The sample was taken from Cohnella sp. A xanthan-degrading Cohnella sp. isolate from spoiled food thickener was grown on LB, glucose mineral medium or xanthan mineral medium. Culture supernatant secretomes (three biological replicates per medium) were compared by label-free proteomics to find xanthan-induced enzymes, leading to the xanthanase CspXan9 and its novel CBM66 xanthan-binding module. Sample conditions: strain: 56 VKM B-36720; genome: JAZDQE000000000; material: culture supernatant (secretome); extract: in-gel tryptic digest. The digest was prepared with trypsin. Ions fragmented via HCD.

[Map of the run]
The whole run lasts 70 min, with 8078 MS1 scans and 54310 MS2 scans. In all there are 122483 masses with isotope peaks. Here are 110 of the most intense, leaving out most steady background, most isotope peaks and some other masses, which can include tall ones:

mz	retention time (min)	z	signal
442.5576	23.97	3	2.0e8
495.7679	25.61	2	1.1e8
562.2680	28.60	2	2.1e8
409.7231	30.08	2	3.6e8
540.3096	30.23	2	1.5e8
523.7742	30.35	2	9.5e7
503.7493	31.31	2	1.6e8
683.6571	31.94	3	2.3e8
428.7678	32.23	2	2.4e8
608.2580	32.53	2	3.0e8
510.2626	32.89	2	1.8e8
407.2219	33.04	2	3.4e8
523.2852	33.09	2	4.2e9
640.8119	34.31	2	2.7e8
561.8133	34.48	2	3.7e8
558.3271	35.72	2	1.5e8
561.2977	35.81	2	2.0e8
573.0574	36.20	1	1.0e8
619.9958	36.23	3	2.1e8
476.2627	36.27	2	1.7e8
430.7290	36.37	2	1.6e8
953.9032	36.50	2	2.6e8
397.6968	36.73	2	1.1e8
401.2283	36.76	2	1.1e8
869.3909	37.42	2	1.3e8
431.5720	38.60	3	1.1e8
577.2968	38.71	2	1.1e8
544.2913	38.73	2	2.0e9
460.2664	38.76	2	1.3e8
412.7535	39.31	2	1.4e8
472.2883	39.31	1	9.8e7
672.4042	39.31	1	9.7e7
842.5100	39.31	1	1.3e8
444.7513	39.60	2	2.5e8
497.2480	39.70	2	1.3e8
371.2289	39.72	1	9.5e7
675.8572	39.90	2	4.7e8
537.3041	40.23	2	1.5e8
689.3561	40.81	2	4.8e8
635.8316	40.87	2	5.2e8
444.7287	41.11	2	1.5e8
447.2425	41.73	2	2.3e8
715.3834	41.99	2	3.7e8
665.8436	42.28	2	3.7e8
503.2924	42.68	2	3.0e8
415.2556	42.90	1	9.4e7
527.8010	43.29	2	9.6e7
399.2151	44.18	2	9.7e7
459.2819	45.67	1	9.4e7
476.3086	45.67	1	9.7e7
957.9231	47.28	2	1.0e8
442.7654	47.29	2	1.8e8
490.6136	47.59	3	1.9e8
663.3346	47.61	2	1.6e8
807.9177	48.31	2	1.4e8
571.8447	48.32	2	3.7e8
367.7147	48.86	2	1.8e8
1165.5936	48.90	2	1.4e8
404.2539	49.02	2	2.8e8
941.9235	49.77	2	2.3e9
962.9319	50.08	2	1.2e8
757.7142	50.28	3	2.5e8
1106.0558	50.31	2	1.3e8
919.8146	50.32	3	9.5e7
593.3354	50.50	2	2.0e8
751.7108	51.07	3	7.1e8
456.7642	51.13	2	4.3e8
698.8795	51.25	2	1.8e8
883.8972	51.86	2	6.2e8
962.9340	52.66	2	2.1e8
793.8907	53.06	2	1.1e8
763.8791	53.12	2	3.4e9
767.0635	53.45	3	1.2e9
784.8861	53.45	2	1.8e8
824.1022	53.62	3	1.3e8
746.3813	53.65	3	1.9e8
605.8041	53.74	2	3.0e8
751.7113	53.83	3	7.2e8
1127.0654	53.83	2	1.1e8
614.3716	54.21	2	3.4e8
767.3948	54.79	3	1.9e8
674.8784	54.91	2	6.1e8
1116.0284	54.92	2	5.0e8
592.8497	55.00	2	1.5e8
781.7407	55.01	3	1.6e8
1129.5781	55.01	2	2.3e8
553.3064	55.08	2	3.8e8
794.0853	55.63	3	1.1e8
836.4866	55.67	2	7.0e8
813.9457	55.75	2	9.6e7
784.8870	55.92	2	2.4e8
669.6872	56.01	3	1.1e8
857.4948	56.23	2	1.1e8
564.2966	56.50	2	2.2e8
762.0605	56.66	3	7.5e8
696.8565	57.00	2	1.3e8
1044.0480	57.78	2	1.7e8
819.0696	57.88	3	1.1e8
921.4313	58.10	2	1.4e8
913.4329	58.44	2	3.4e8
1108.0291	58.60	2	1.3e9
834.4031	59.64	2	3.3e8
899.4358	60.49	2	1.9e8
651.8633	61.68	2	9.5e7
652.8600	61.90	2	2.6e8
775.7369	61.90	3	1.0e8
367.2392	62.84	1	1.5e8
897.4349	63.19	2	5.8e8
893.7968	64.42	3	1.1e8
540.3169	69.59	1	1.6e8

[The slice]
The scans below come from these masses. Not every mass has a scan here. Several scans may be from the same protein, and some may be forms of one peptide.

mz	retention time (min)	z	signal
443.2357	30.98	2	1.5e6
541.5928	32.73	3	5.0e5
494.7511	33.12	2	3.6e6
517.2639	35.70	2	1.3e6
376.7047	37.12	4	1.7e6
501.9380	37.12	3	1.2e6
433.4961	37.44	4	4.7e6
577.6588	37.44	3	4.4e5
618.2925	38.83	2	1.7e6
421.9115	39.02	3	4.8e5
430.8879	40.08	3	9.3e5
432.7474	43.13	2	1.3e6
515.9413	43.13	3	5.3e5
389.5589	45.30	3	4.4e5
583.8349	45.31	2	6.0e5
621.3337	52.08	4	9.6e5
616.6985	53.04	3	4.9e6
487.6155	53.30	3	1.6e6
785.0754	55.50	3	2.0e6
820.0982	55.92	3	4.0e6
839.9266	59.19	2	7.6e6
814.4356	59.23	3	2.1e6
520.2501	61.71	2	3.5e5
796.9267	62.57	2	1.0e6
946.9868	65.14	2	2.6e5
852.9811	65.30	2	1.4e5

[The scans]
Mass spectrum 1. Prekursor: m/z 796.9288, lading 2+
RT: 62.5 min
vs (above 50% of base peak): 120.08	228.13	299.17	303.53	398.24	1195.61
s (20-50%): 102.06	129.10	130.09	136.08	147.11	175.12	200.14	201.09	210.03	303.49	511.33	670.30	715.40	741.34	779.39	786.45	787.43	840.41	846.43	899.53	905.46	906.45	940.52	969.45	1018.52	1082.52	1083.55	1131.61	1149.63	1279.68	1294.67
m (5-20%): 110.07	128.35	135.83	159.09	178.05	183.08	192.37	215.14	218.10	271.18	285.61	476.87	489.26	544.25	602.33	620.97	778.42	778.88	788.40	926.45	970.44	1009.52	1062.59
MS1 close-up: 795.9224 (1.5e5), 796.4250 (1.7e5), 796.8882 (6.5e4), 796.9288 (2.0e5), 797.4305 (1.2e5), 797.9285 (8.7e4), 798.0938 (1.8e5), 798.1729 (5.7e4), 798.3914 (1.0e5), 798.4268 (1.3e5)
Best candidate: NLAVILEVAAM[Oxidation]NYR
P(correct): 99%
From: a variant or close relative of HPr kinase/phosphorylase (hprK, A0ABT6TPQ3, Cohnella hashimotonis)
Marked peaks: 102.06 [E immonium]; 136.08 [Y immonium]; 175.12 [y1]; 200.14 [a2]; 228.13 [b2]; 271.18 [a3]; 299.17 [b3]; 398.24 [b4]; 511.33 [b5]; 670.30 [y5]; 741.34 [y6]; 840.41 [y7]; 905.46 [y8-CH4SO]; 906.45 [y8-CH4SO 13C]; 969.45 [y8]; 1082.52 [y9]; 1131.61 [y10-CH4SO]; 1195.61 [y10]; 1294.67 [y11]

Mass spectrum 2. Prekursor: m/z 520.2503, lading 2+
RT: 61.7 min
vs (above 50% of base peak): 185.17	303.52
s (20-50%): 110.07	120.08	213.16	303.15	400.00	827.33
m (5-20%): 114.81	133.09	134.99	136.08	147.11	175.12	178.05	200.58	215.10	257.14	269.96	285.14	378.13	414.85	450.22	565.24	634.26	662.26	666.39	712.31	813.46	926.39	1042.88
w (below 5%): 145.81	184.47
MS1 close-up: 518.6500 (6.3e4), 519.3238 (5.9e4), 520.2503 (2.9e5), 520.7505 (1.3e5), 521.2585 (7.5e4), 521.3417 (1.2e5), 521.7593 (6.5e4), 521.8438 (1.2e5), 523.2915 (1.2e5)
Best candidate: LVDFDFHF
P(correct): 99%
From: Transcriptional regulator MraZ (mraZ, A0ABT6TK00, Cohnella hashimotonis)
Marked peaks: 110.07 [H immonium]; 120.08 [F immonium]; 185.17 [a2]; 213.16 [b2]; 215.10 [internal VD]; 285.14 [y2-H2O]; 303.15 [y2]; 378.13 [internal DFD]; 450.22 [y3]; 565.24 [y4]; 712.31 [y5]; 827.33 [y6]

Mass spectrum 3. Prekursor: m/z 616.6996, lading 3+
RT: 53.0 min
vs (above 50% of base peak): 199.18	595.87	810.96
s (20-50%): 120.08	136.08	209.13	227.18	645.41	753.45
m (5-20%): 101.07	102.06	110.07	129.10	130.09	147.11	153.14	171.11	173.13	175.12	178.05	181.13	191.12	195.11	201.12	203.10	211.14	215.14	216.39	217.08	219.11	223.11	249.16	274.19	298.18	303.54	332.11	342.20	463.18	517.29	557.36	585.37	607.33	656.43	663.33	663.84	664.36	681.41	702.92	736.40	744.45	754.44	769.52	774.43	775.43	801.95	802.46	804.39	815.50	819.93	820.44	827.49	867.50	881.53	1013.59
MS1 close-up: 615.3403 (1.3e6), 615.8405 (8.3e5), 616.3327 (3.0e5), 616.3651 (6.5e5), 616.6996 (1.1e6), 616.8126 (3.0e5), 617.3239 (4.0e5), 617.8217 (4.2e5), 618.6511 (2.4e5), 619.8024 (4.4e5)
Best candidate: IIDTDVPLVTVPVRPGR with an M+1 precursor
P(correct): 99%
From: HPr kinase/phosphorylase (hprK, A0ABT6TPQ3, Cohnella hashimotonis)
Marked peaks: 173.13 [internal VT-CO]; 175.12 [y1]; 199.18 [a2]; 201.12 [internal VT]; 211.14 [internal PL]; 217.08 [internal DT]; 227.18 [b2]; 298.18 [internal TVP]; 332.11 [internal DTD]; 342.20 [b3]; 595.87 [y11++]; 645.41 [y12++]; 681.41 [y6]; 702.92 [y13++]; 753.45 [y14++]; 801.95 [y15-H2O++]; 802.46 [y15-H2O++ 13C]; 810.96 [y15++]; 867.50 [y16++]; 881.53 [y8]

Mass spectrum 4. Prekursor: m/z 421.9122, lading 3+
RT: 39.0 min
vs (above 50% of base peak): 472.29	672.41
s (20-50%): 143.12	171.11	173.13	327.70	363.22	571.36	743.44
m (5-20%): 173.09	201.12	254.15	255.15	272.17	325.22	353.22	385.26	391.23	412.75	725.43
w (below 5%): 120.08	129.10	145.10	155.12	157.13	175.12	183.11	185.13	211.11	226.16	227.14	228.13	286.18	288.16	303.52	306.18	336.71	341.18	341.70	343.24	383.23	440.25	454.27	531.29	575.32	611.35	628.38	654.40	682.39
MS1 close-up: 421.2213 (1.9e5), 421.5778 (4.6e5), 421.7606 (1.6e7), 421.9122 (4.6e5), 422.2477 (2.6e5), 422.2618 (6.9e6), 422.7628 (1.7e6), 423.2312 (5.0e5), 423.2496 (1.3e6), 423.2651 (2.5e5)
Best candidate: not identified

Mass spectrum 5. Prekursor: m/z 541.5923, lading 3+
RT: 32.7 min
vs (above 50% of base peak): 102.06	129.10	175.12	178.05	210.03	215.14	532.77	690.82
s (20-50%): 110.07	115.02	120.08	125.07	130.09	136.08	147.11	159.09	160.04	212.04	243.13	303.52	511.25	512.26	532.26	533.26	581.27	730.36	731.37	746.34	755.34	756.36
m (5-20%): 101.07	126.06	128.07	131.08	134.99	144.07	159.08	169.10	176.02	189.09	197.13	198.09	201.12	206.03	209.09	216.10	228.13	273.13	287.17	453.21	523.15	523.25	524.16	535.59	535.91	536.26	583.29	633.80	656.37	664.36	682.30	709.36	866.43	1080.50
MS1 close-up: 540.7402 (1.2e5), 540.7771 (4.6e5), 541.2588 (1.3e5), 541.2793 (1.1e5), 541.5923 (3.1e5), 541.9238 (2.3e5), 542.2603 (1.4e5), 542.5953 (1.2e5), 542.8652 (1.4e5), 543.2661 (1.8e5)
Best candidate: LENWQQDKQYDR
P(correct): 99%
From: HPr kinase/phosphorylase (hprK, A0ABT6TPQ3, Cohnella hashimotonis)
Marked peaks: 101.07 [Q immonium]; 102.06 [E immonium]; 136.08 [Y immonium]; 159.09 [W immonium]; 175.12 [y1]; 215.14 [a2]; 243.13 [b2]; 453.21 [y3]; 535.59 [parent-H2O+++]; 535.91 [parent-NH3+++]; 581.27 [y4]; 633.80 [y9++]; 682.30 [y10-NH3++]; 690.82 [y10++]; 709.36 [y5]; 746.34 [y11-H2O++]; 755.34 [y11++]; 1080.50 [y8]

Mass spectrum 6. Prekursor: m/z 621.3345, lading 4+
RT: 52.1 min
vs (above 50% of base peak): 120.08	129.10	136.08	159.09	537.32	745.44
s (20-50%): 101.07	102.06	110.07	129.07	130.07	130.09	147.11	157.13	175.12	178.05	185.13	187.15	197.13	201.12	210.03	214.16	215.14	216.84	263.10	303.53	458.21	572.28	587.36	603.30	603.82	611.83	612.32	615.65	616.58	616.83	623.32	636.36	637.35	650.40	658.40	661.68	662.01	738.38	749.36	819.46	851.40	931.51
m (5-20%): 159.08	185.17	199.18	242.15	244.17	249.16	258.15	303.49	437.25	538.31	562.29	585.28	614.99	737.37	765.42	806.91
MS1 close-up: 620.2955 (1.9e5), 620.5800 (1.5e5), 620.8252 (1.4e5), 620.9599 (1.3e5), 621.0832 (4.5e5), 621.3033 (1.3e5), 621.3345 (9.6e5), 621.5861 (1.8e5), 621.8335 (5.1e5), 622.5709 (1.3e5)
Best candidate: QLTGVLADAHFAPTQWSAGNLRK with an M+1 precursor
P(correct): 90%
From: UDP-N-acetylglucosamine 2-epimerase (non-hydrolyzing) (wecB, A0ABT6TTT3, Cohnella hashimotonis)
Marked peaks: 101.07 [a1]; 110.07 [H immonium]; 120.08 [F immonium]; 129.10 [y1-H2O]; 130.09 [y1-NH3]; 147.11 [y1]; 159.09 [W immonium]; 214.16 [a2]; 242.15 [b2]; 258.15 [internal TGV]; 587.36 [y5]; 603.82 [b12-H2O++]; 616.58 [parent-H2O++++]; 616.83 [parent-NH3++++]; 658.40 [y6]; 661.68 [y18+++]; 662.01 [y18+++ 13C]; 738.38 [y13++]; 745.44 [y7]; 806.91 [y14++]; 931.51 [y8]

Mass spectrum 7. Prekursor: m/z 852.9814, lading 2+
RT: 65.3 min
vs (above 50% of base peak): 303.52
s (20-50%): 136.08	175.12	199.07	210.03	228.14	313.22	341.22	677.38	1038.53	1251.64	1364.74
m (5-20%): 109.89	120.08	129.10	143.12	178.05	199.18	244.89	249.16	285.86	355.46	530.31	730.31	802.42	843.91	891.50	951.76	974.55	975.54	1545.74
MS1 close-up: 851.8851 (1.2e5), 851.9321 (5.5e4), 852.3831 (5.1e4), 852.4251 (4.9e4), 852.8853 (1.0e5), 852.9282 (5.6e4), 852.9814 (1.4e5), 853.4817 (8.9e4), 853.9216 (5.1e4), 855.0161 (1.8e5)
Best candidate: GLGILNVM[Oxidation]TLFGAGAVR
P(correct): 99%
From: HPr kinase/phosphorylase (hprK, A0ABT6TPQ3, Cohnella hashimotonis)
Marked peaks: 120.08 [F immonium]; 143.12 [a2]; 175.12 [y1]; 228.14 [b3]; 313.22 [a4]; 341.22 [b4]; 530.31 [y6]; 677.38 [y7]; 891.50 [y9]; 974.55 [y10-CH4SO]; 1038.53 [y10]; 1251.64 [y12]; 1364.74 [y13]

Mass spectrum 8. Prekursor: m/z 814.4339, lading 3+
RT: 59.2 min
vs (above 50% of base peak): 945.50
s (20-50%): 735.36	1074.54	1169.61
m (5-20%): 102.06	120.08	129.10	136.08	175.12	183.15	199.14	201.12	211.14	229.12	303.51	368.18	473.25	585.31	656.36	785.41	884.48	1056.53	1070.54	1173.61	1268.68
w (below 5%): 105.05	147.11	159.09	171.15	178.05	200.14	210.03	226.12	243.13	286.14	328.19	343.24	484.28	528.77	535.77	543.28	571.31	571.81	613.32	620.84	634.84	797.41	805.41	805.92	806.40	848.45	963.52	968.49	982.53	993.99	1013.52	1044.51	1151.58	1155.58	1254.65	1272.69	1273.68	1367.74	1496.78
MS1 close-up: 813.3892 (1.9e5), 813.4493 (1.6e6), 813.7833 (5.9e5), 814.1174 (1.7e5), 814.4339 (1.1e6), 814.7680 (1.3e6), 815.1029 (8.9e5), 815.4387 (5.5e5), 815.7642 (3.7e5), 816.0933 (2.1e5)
Best candidate: AKEDVIEVEGVVVEPLPNAMFR
P(correct): 99%
From: Translation initiation factor IF-1 (infA, A0ABT6T9C3, Cohnella hashimotonis)
Marked peaks: 102.06 [E immonium]; 120.08 [F immonium]; 171.15 [internal VV-CO]; 175.12 [y1]; 183.15 [internal PL-CO]; 199.14 [internal VV]; 200.14 [b2]; 201.12 [internal EV-CO]; 211.14 [internal PL]; 229.12 [internal EV]; 243.13 [internal IE]; 286.14 [internal VEG]; 328.19 [internal DVI]; 368.18 [y6++]; 473.25 [y8++]; 528.77 [y9-H2O++]; 535.77 [b10++]; 543.28 [b5]; 585.31 [b11++]; 634.84 [b12++]; 656.36 [b6]; 735.36 [y6]; 785.41 [b7]; 848.45 [y7]; 884.48 [b8]; 945.50 [y8]; 1013.52 [b9]; 1056.53 [y9-H2O]; 1070.54 [b10]; 1074.54 [y9]; 1169.61 [b11]; 1173.61 [y10]; 1268.68 [b12]; 1272.69 [y11]; 1367.74 [b13]; 1496.78 [b14]

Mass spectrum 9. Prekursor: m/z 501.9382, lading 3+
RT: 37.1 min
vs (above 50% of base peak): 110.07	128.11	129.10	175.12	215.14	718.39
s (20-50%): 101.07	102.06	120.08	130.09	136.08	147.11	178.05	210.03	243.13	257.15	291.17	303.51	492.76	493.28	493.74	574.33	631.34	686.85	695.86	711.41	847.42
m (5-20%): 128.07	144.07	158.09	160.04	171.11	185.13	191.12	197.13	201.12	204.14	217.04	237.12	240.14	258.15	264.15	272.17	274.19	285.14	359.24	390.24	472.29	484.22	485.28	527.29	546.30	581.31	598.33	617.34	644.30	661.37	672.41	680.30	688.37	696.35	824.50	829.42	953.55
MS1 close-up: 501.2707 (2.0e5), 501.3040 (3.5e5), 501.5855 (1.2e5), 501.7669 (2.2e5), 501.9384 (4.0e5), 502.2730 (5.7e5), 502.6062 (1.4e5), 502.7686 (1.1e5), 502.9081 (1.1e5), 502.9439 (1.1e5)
Best candidate: LENGHEILAHVSGK
P(correct): 99%
From: Translation initiation factor IF-1 (infA, A0ABT6T9C3, Cohnella hashimotonis)
Marked peaks: 102.06 [E immonium]; 110.07 [H immonium]; 129.10 [y1-H2O]; 130.09 [y1-NH3]; 147.11 [y1]; 204.14 [y2]; 215.14 [a2]; 243.13 [b2]; 264.15 [y5++]; 291.17 [y3]; 390.24 [y4]; 527.29 [y5]; 581.31 [y6-NH3]; 598.33 [y6]; 631.34 [y12++]; 680.30 [b6]; 686.85 [y13-H2O++]; 695.86 [y13++]; 711.41 [y7]; 824.50 [y8]; 953.55 [y9]

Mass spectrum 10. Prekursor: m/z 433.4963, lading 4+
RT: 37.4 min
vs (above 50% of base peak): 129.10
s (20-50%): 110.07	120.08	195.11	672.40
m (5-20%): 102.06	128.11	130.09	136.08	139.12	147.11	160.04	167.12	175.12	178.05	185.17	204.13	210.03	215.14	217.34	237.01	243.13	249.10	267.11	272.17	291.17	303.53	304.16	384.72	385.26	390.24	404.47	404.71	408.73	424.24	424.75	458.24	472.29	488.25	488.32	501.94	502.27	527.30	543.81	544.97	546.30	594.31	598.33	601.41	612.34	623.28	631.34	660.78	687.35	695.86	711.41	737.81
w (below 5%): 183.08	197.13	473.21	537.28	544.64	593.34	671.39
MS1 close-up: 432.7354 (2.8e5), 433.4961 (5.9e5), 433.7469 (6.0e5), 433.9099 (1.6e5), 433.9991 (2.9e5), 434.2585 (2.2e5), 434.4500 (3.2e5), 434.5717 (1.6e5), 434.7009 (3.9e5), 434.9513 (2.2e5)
Compared with scan 9, this peptide measures about 227.16 Da heavier. The peaks in common include scan 9's y2, y3, y4, y5, y6, y7, y12++ and y13++.
Best candidate: VKLENGHEILAHVSGK
P(correct): 99%
From: Translation initiation factor IF-1 (infA, A0ABT6T9C3, Cohnella hashimotonis)
Marked peaks: 102.06 [E immonium]; 110.07 [H immonium]; 129.10 [y1-H2O]; 130.09 [y1-NH3]; 147.11 [y1]; 204.13 [y2]; 291.17 [y3]; 390.24 [y4]; 408.73 [y15++++]; 501.94 [y14+++]; 502.27 [b9-NH3++]; 527.30 [y5]; 537.28 [y10-NH3++]; 544.64 [y15+++]; 544.97 [y15+++ 13C]; 598.33 [y6]; 631.34 [y12++]; 687.35 [y13-NH3++]; 695.86 [y13++]; 711.41 [y7]

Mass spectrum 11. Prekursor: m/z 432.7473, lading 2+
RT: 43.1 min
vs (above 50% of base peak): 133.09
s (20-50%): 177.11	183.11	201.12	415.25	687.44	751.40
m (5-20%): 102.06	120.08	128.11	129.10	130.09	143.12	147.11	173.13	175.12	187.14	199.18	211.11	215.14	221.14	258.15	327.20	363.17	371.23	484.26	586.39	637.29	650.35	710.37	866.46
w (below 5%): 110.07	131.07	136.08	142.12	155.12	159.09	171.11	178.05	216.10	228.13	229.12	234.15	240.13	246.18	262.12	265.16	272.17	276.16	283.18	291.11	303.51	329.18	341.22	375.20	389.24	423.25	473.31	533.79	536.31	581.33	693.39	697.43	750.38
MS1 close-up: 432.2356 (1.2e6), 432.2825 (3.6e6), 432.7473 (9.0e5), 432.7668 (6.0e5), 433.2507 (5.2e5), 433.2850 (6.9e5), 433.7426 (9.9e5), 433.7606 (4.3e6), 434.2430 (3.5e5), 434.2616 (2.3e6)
Best candidate: ITNFLEK
P(correct): 99%
From: HPr kinase/phosphorylase (hprK, A0ABT6TPQ3, Cohnella hashimotonis)
Marked peaks: 102.06 [E immonium]; 120.08 [F immonium]; 129.10 [y1-H2O]; 130.09 [y1-NH3]; 147.11 [y1]; 187.14 [a2]; 215.14 [b2]; 258.15 [y2-H2O]; 276.16 [y2]; 329.18 [b3]; 371.23 [y3-H2O]; 389.24 [y3]; 536.31 [y4]; 650.35 [y5]; 751.40 [y6]

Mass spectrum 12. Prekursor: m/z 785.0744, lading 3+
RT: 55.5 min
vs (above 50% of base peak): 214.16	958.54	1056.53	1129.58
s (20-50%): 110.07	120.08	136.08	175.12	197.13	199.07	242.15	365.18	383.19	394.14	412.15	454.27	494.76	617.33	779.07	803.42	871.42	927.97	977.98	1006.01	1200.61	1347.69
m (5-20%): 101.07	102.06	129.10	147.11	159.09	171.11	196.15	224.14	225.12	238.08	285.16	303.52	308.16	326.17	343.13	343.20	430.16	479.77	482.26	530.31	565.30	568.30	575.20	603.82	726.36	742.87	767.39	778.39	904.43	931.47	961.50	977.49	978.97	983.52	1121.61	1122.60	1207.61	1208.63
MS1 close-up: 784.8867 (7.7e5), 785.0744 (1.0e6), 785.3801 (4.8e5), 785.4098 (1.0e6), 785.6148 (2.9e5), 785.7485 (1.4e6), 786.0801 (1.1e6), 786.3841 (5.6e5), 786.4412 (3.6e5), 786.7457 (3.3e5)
Best candidate: QLTGVLADAHFAPTQWSAGNLR
P(correct): 99%
From: UDP-N-acetylglucosamine 2-epimerase (non-hydrolyzing) (wecB, A0ABT6TTT3, Cohnella hashimotonis)
Marked peaks: 101.07 [a1]; 110.07 [H immonium]; 120.08 [F immonium]; 159.09 [W immonium]; 175.12 [y1]; 214.16 [a2]; 224.14 [b2-H2O]; 225.12 [b2-NH3]; 242.15 [b2]; 285.16 [internal GNL]; 326.17 [b3-NH3]; 343.20 [b3]; 383.19 [b4-NH3]; 482.26 [b5-NH3]; 494.76 [b10-H2O++]; 530.31 [y5]; 568.30 [b11-H2O++]; 603.82 [b12-H2O++]; 617.33 [y6]; 742.87 [y13++]; 767.39 [b15-NH3++]; 778.39 [y14++]; 779.07 [parent-H2O+++]; 803.42 [y7]; 871.42 [y16++]; 927.97 [y17++]; 931.47 [y8]; 977.49 [y18++]; 1006.01 [y19++]; 1056.53 [y20++]; 1129.58 [y10]; 1200.61 [y11]; 1207.61 [b12-NH3]; 1347.69 [y12]

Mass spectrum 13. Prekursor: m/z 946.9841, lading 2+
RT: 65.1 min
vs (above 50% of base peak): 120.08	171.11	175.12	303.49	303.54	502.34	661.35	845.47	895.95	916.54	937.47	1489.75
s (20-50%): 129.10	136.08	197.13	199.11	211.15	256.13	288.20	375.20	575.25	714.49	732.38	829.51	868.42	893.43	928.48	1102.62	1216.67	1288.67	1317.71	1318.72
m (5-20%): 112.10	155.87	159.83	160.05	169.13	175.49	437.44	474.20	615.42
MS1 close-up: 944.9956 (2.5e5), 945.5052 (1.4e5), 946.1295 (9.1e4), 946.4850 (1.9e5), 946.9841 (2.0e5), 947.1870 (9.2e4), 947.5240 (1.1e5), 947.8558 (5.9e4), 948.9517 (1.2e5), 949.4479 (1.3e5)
Best candidate: TPGFGDTNWSDVITILR with an M+1 precursor
P(correct): 99%
From: Sugar phosphate isomerase/epimerase (KB449_20030, A0ABT6TLT4, Cohnella hashimotonis)
Marked peaks: 120.08 [F immonium]; 171.11 [a2]; 175.12 [y1]; 199.11 [b2]; 256.13 [b3]; 288.20 [y2]; 474.20 [internal PGFGD]; 502.34 [y4]; 575.25 [b6]; 615.42 [y5]; 714.49 [y6]; 829.51 [y7]; 895.95 [y16++]; 916.54 [y8]; 937.47 [parent-H2O++]; 1102.62 [y9]; 1216.67 [y10]; 1317.71 [y11]; 1318.72 [y11 13C]; 1489.75 [y13]

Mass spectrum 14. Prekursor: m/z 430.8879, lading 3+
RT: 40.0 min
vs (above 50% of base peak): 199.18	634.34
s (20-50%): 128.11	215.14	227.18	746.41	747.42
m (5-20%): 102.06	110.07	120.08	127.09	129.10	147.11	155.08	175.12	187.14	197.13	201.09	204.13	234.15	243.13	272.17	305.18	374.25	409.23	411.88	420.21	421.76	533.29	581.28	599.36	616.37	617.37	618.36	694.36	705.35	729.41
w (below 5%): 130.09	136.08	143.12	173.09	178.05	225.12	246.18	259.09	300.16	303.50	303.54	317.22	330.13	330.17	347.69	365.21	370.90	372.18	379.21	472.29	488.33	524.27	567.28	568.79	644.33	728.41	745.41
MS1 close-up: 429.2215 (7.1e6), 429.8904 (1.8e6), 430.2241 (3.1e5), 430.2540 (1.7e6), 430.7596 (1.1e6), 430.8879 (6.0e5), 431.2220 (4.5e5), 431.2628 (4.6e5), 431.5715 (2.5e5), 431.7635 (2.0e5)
Best candidate: GPAEEILGDHPR
P(correct): 90%
From: UDP-N-acetylglucosamine 2-epimerase (non-hydrolyzing) (wecB, A0ABT6TTT3, Cohnella hashimotonis)
Marked peaks: 102.06 [E immonium]; 110.07 [H immonium]; 127.09 [a2]; 155.08 [b2]; 175.12 [y1]; 272.17 [y2]; 347.69 [y6++]; 409.23 [y3]; 411.88 [y11+++]; 568.79 [y10++]; 581.28 [y5]; 694.36 [y6]

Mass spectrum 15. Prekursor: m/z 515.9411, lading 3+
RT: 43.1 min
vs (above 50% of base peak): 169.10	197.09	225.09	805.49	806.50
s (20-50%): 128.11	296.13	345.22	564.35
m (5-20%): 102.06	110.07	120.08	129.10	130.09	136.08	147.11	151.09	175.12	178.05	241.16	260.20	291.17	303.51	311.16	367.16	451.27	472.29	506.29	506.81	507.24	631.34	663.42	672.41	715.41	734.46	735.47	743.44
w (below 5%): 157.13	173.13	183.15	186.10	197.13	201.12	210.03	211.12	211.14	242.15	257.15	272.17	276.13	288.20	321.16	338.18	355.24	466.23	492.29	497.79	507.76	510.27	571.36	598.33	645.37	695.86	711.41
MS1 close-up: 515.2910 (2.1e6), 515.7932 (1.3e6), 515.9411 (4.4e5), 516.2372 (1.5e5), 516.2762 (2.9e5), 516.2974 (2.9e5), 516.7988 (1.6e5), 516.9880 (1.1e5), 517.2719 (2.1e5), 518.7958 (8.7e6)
Relative to scan 9, the neutral mass is about 42.01 Da heavier. Recurring here: that scan's y1, y3, y6, y7, y12++ and y13++.
Best candidate: [Acetyl]-LENGHEILAHVSGK
P(correct): 90%
From: Translation initiation factor IF-1 (infA, A0ABT6T9C3, Cohnella hashimotonis)
Marked peaks: 102.06 [E immonium]; 110.07 [H immonium]; 128.11 [a1]; 129.10 [y1-H2O]; 130.09 [y1-NH3]; 147.11 [y1]; 257.15 [a2]; 291.17 [y3]; 466.23 [b8-NH3++]; 510.27 [b9++]; 598.33 [y6]; 631.34 [y12++]; 695.86 [y13++]; 711.41 [y7]; 806.50 [y8-H2O]

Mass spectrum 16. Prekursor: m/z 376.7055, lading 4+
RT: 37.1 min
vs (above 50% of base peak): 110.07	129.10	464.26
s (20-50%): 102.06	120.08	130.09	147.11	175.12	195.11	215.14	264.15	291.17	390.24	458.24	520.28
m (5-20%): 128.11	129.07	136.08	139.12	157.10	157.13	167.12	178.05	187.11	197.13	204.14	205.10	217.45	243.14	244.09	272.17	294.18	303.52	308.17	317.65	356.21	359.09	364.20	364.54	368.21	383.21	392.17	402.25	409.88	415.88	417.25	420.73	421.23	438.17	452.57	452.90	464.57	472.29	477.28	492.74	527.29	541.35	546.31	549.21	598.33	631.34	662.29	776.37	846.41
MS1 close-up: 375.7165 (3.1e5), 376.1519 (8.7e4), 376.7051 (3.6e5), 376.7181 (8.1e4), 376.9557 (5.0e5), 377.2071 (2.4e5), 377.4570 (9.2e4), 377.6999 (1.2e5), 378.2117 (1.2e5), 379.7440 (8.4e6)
The same neutral mass as scan 9, at another charge and at about the same time. Shared peaks include scan 9's y1, y2, y3, y4, y5, y5++, y6 and y12++.
Best candidate: LENGHEILAHVSGK
P(correct): 99%
From: Translation initiation factor IF-1 (infA, A0ABT6T9C3, Cohnella hashimotonis)
Marked peaks: 102.06 [E immonium]; 110.07 [H immonium]; 129.10 [y1-H2O]; 130.09 [y1-NH3]; 147.11 [y1]; 187.11 [y2-NH3]; 204.14 [y2]; 215.14 [a2]; 243.14 [b2]; 264.15 [y5++]; 291.17 [y3]; 308.17 [internal AHV]; 356.21 [y7++]; 364.20 [y10+++]; 383.21 [y11+++]; 390.24 [y4]; 421.23 [y12+++]; 438.17 [internal ENGH]; 477.28 [y9++]; 527.29 [y5]; 598.33 [y6]; 631.34 [y12++]; 662.29 [b6-H2O]

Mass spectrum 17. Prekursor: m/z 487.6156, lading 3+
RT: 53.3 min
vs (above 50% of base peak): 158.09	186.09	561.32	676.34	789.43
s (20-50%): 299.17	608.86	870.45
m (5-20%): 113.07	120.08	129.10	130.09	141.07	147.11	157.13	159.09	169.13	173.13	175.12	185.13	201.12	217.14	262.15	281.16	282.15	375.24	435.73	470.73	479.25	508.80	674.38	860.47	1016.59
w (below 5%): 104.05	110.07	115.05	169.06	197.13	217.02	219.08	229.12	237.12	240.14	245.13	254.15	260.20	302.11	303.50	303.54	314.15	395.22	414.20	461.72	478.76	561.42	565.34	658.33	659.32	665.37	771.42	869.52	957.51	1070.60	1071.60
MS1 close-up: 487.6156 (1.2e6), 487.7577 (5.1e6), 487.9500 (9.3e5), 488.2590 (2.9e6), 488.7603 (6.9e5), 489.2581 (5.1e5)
Best candidate: IMSIFGVRPEAIK
P(correct): 90%
From: UDP-N-acetylglucosamine 2-epimerase (non-hydrolyzing) (wecB, A0ABT6TTT3, Cohnella hashimotonis)
Marked peaks: 104.05 [M immonium]; 120.08 [F immonium]; 129.10 [y1-H2O]; 130.09 [y1-NH3]; 147.11 [y1]; 217.14 [a2]; 245.13 [b2]; 260.20 [y2]; 314.15 [b3-H2O]; 508.80 [y9++]; 565.34 [y10++]; 608.86 [y11++]; 665.37 [y12-H2O++]; 674.38 [y12++]; 869.52 [y8]; 1016.59 [y9]

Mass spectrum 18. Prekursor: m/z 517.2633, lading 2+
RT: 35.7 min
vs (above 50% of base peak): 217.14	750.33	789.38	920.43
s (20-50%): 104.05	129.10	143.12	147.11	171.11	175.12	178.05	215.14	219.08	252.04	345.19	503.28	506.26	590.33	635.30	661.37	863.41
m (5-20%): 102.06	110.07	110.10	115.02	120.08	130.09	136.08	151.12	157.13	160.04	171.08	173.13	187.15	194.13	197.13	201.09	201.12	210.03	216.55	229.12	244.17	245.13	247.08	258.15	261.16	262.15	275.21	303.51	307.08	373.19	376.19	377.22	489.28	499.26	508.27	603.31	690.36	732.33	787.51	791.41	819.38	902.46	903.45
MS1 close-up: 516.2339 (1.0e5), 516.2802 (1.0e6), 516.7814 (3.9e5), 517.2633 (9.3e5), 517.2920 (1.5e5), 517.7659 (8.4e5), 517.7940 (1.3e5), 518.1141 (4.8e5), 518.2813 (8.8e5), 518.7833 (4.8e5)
Best candidate: LGLDEETTR
P(correct): 99%
From: HPr kinase/phosphorylase (hprK, A0ABT6TPQ3, Cohnella hashimotonis)
Marked peaks: 102.06 [E immonium]; 143.12 [a2]; 171.11 [b2]; 175.12 [y1]; 377.22 [y3]; 506.26 [y4]; 635.30 [y5]; 750.33 [y6]; 863.41 [y7]; 920.43 [y8]

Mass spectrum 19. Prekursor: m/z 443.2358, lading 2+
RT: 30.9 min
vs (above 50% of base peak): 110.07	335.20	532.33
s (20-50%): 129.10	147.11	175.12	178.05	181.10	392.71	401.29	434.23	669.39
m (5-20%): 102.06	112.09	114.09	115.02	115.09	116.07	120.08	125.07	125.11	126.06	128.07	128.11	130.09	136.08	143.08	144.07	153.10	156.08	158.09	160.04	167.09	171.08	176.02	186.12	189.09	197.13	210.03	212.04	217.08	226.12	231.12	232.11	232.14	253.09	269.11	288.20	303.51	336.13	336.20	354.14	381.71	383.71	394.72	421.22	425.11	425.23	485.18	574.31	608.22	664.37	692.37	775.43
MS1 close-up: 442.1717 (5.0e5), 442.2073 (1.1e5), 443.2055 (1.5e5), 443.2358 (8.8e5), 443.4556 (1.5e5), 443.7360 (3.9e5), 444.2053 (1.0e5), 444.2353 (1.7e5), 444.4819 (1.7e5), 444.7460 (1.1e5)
Best candidate: HSEMLLR
P(correct): 85%
Alternative assignments: none of these (15%)
From: Replicative DNA helicase loader DnaB (DFP98_11595, A0A3D9JNC1, Cohnella phaseoli)
Marked peaks: 102.06 [E immonium]; 110.07 [H immonium]; 112.09 [R-NH3 immonium]; 158.09 [y1-NH3]; 175.12 [y1]; 288.20 [y2]; 336.13 [b3-H2O]; 354.14 [b3]; 401.29 [y3]; 434.23 [parent-H2O++]; 485.18 [b4]; 532.33 [y4]

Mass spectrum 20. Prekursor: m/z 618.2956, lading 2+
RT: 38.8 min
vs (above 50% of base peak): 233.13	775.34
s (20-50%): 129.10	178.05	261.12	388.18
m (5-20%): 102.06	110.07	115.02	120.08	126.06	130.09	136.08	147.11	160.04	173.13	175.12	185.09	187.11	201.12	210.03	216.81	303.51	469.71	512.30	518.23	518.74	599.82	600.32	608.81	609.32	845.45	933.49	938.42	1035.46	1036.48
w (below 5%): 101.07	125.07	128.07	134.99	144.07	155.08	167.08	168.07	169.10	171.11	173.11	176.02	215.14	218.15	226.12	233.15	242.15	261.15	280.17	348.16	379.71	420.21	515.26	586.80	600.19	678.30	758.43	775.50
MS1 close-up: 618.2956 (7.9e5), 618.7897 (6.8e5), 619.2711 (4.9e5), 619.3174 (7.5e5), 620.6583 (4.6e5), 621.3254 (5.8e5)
Best candidate: LSPYPEEMNR
P(correct): 98%
From: UDP-N-acetylglucosamine 2-epimerase (non-hydrolyzing) (wecB, A0ABT6TTT3, Cohnella hashimotonis)
Marked peaks: 102.06 [E immonium]; 136.08 [Y immonium]; 173.13 [a2]; 175.12 [y1]; 201.12 [b2]; 280.17 [b3-H2O]; 348.16 [internal SPY]; 388.18 [y6++]; 420.21 [y3]; 469.71 [y7++]; 518.23 [y8++]; 678.30 [y5]; 775.34 [y6]; 938.42 [y7]; 1035.46 [y8]

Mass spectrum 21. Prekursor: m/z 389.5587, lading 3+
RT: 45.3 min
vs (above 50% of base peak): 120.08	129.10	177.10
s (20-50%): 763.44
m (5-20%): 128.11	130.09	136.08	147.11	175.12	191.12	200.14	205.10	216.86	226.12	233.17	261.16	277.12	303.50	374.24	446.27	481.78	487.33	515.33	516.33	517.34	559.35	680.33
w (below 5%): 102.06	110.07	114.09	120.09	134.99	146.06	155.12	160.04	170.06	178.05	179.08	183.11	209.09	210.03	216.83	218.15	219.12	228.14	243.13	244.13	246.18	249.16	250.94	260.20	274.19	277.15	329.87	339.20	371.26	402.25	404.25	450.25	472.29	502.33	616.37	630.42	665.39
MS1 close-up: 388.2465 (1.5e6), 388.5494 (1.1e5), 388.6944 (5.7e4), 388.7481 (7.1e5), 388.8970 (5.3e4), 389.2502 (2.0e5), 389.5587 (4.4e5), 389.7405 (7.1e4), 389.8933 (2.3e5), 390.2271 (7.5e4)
Best candidate: GFAKFQ[Deamidated]IINK
P(correct): 99%
From: Phage tail tube protein (KB449_26450, A0ABT6TNU8, Cohnella hashimotonis)
Marked peaks: 120.08 [F immonium]; 129.10 [y1-H2O]; 130.09 [y1-NH3]; 147.11 [y1]; 177.10 [a2]; 200.14 [internal AK]; 205.10 [b2]; 228.14 [internal IN]; 243.13 [internal Q[Deamidated]I]; 244.13 [y2-NH3]; 261.16 [y2]; 277.12 [internal FQ[Deamidated]]; 374.24 [y3]; 446.27 [y7++]; 481.78 [y8++]; 487.33 [y4]; 616.37 [y5]; 763.44 [y6]

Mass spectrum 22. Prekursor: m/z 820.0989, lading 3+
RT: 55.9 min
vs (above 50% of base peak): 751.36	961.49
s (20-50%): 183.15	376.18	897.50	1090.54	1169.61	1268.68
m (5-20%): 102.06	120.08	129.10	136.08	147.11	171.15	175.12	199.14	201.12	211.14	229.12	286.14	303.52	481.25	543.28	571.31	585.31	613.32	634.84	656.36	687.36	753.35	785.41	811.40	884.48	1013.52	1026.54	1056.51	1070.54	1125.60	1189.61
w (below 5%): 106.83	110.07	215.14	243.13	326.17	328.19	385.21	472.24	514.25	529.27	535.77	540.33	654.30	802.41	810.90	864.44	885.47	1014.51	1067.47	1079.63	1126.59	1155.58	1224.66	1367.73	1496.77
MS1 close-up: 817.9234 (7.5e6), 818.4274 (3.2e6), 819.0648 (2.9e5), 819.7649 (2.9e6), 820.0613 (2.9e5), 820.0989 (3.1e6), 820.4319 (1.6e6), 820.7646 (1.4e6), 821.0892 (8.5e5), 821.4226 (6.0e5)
Best candidate: AKEDVIEVEGVVVEPLPNAM[Oxidation]FR with an M+1 precursor
P(correct): 99%
From: Translation initiation factor IF-1 (infA, A0ABT6T9C3, Cohnella hashimotonis)
Marked peaks: 102.06 [E immonium]; 120.08 [F immonium]; 171.15 [internal VV-CO]; 175.12 [y1]; 183.15 [internal PL-CO]; 199.14 [internal VV]; 201.12 [internal EV-CO]; 211.14 [internal PL]; 215.14 [internal IE-CO]; 229.12 [internal EV]; 243.13 [internal IE]; 286.14 [internal VEG]; 326.17 [internal VEP]; 328.19 [internal DVI]; 376.18 [y6++]; 385.21 [internal VEGV]; 472.24 [internal KEDV]; 481.25 [y8++]; 535.77 [b10++]; 543.28 [b5]; 585.31 [b11++]; 634.84 [b12++]; 654.30 [y5]; 656.36 [b6]; 687.36 [y6-CH4SO]; 751.36 [y6]; 785.41 [b7]; 864.44 [y7]; 884.48 [b8]; 897.50 [y8-CH4SO]; 961.49 [y8]; 1013.52 [b9]; 1026.54 [y9-CH4SO]; 1070.54 [b10]; 1090.54 [y9]; 1169.61 [b11]; 1189.61 [y10]; 1268.68 [b12]; 1367.73 [b13]; 1496.77 [b14]

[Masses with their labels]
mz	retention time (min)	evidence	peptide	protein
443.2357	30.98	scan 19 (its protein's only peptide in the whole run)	HSEMLLR	Replicative DNA helicase loader DnaB (A0A3D9JNC1) (rests on one peptide)
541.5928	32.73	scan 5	LENWQQDKQYDR	hprK
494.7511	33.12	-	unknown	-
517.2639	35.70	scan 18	LGLDEETTR	hprK
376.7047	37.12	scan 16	LENGHEILAHVSGK	infA
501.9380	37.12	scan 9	LENGHEILAHVSGK	infA
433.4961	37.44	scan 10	VKLENGHEILAHVSGK	infA
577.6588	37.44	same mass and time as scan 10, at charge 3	VKLENGHEILAHVSGK	infA
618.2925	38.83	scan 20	LSPYPEEMNR	wecB
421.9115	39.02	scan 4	unknown	-
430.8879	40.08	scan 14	GPAEEILGDHPR	wecB
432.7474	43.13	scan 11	ITNFLEK	hprK
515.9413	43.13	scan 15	[Acetyl]-LENGHEILAHVSGK	infA
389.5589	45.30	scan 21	GFAKFQ[Deamidated]IINK	Phage tail tube protein (A0ABT6TNU8)
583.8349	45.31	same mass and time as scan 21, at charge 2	GFAKFQ[Deamidated]IINK	Phage tail tube protein (A0ABT6TNU8)
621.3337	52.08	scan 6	QLTGVLADAHFAPTQWSAGNLRK with an M+1 precursor	wecB
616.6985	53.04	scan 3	IIDTDVPLVTVPVRPGR with an M+1 precursor	hprK
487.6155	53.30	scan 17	IMSIFGVRPEAIK	wecB
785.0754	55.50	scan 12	QLTGVLADAHFAPTQWSAGNLR	wecB
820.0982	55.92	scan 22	AKEDVIEVEGVVVEPLPNAM[Oxidation]FR with an M+1 precursor	infA
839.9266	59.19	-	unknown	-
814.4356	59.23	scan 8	AKEDVIEVEGVVVEPLPNAMFR	infA
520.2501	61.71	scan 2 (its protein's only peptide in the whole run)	LVDFDFHF	mraZ (rests on one peptide)
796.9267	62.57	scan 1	NLAVILEVAAM[Oxidation]NYR	a variant or close relative of hprK
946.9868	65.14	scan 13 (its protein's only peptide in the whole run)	TPGFGDTNWSDVITILR with an M+1 precursor	Sugar phosphate isomerase/epimerase (A0ABT6TLT4) (rests on one peptide)
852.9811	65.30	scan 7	GLGILNVM[Oxidation]TLFGAGAVR	hprK

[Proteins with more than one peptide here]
- Scans 1, 3, 5, 7, 11 and 18: 6 peptides of HPr kinase/phosphorylase (hprK, A0ABT6TPQ3, Cohnella hashimotonis) or of its close relatives.
- Scans 6, 12, 14, 17 and 20: 5 peptides of UDP-N-acetylglucosamine 2-epimerase (non-hydrolyzing) (wecB, A0ABT6TTT3, Cohnella hashimotonis). These scans cover residues 6-18, 130-162 and 248-259 of its 379 residues.
- Scans 8, 9, 10, 15, 16 and 22: 3 peptides of Translation initiation factor IF-1 (infA, A0ABT6T9C3, Cohnella hashimotonis). These scans cover residues 2-39 of its 71 residues.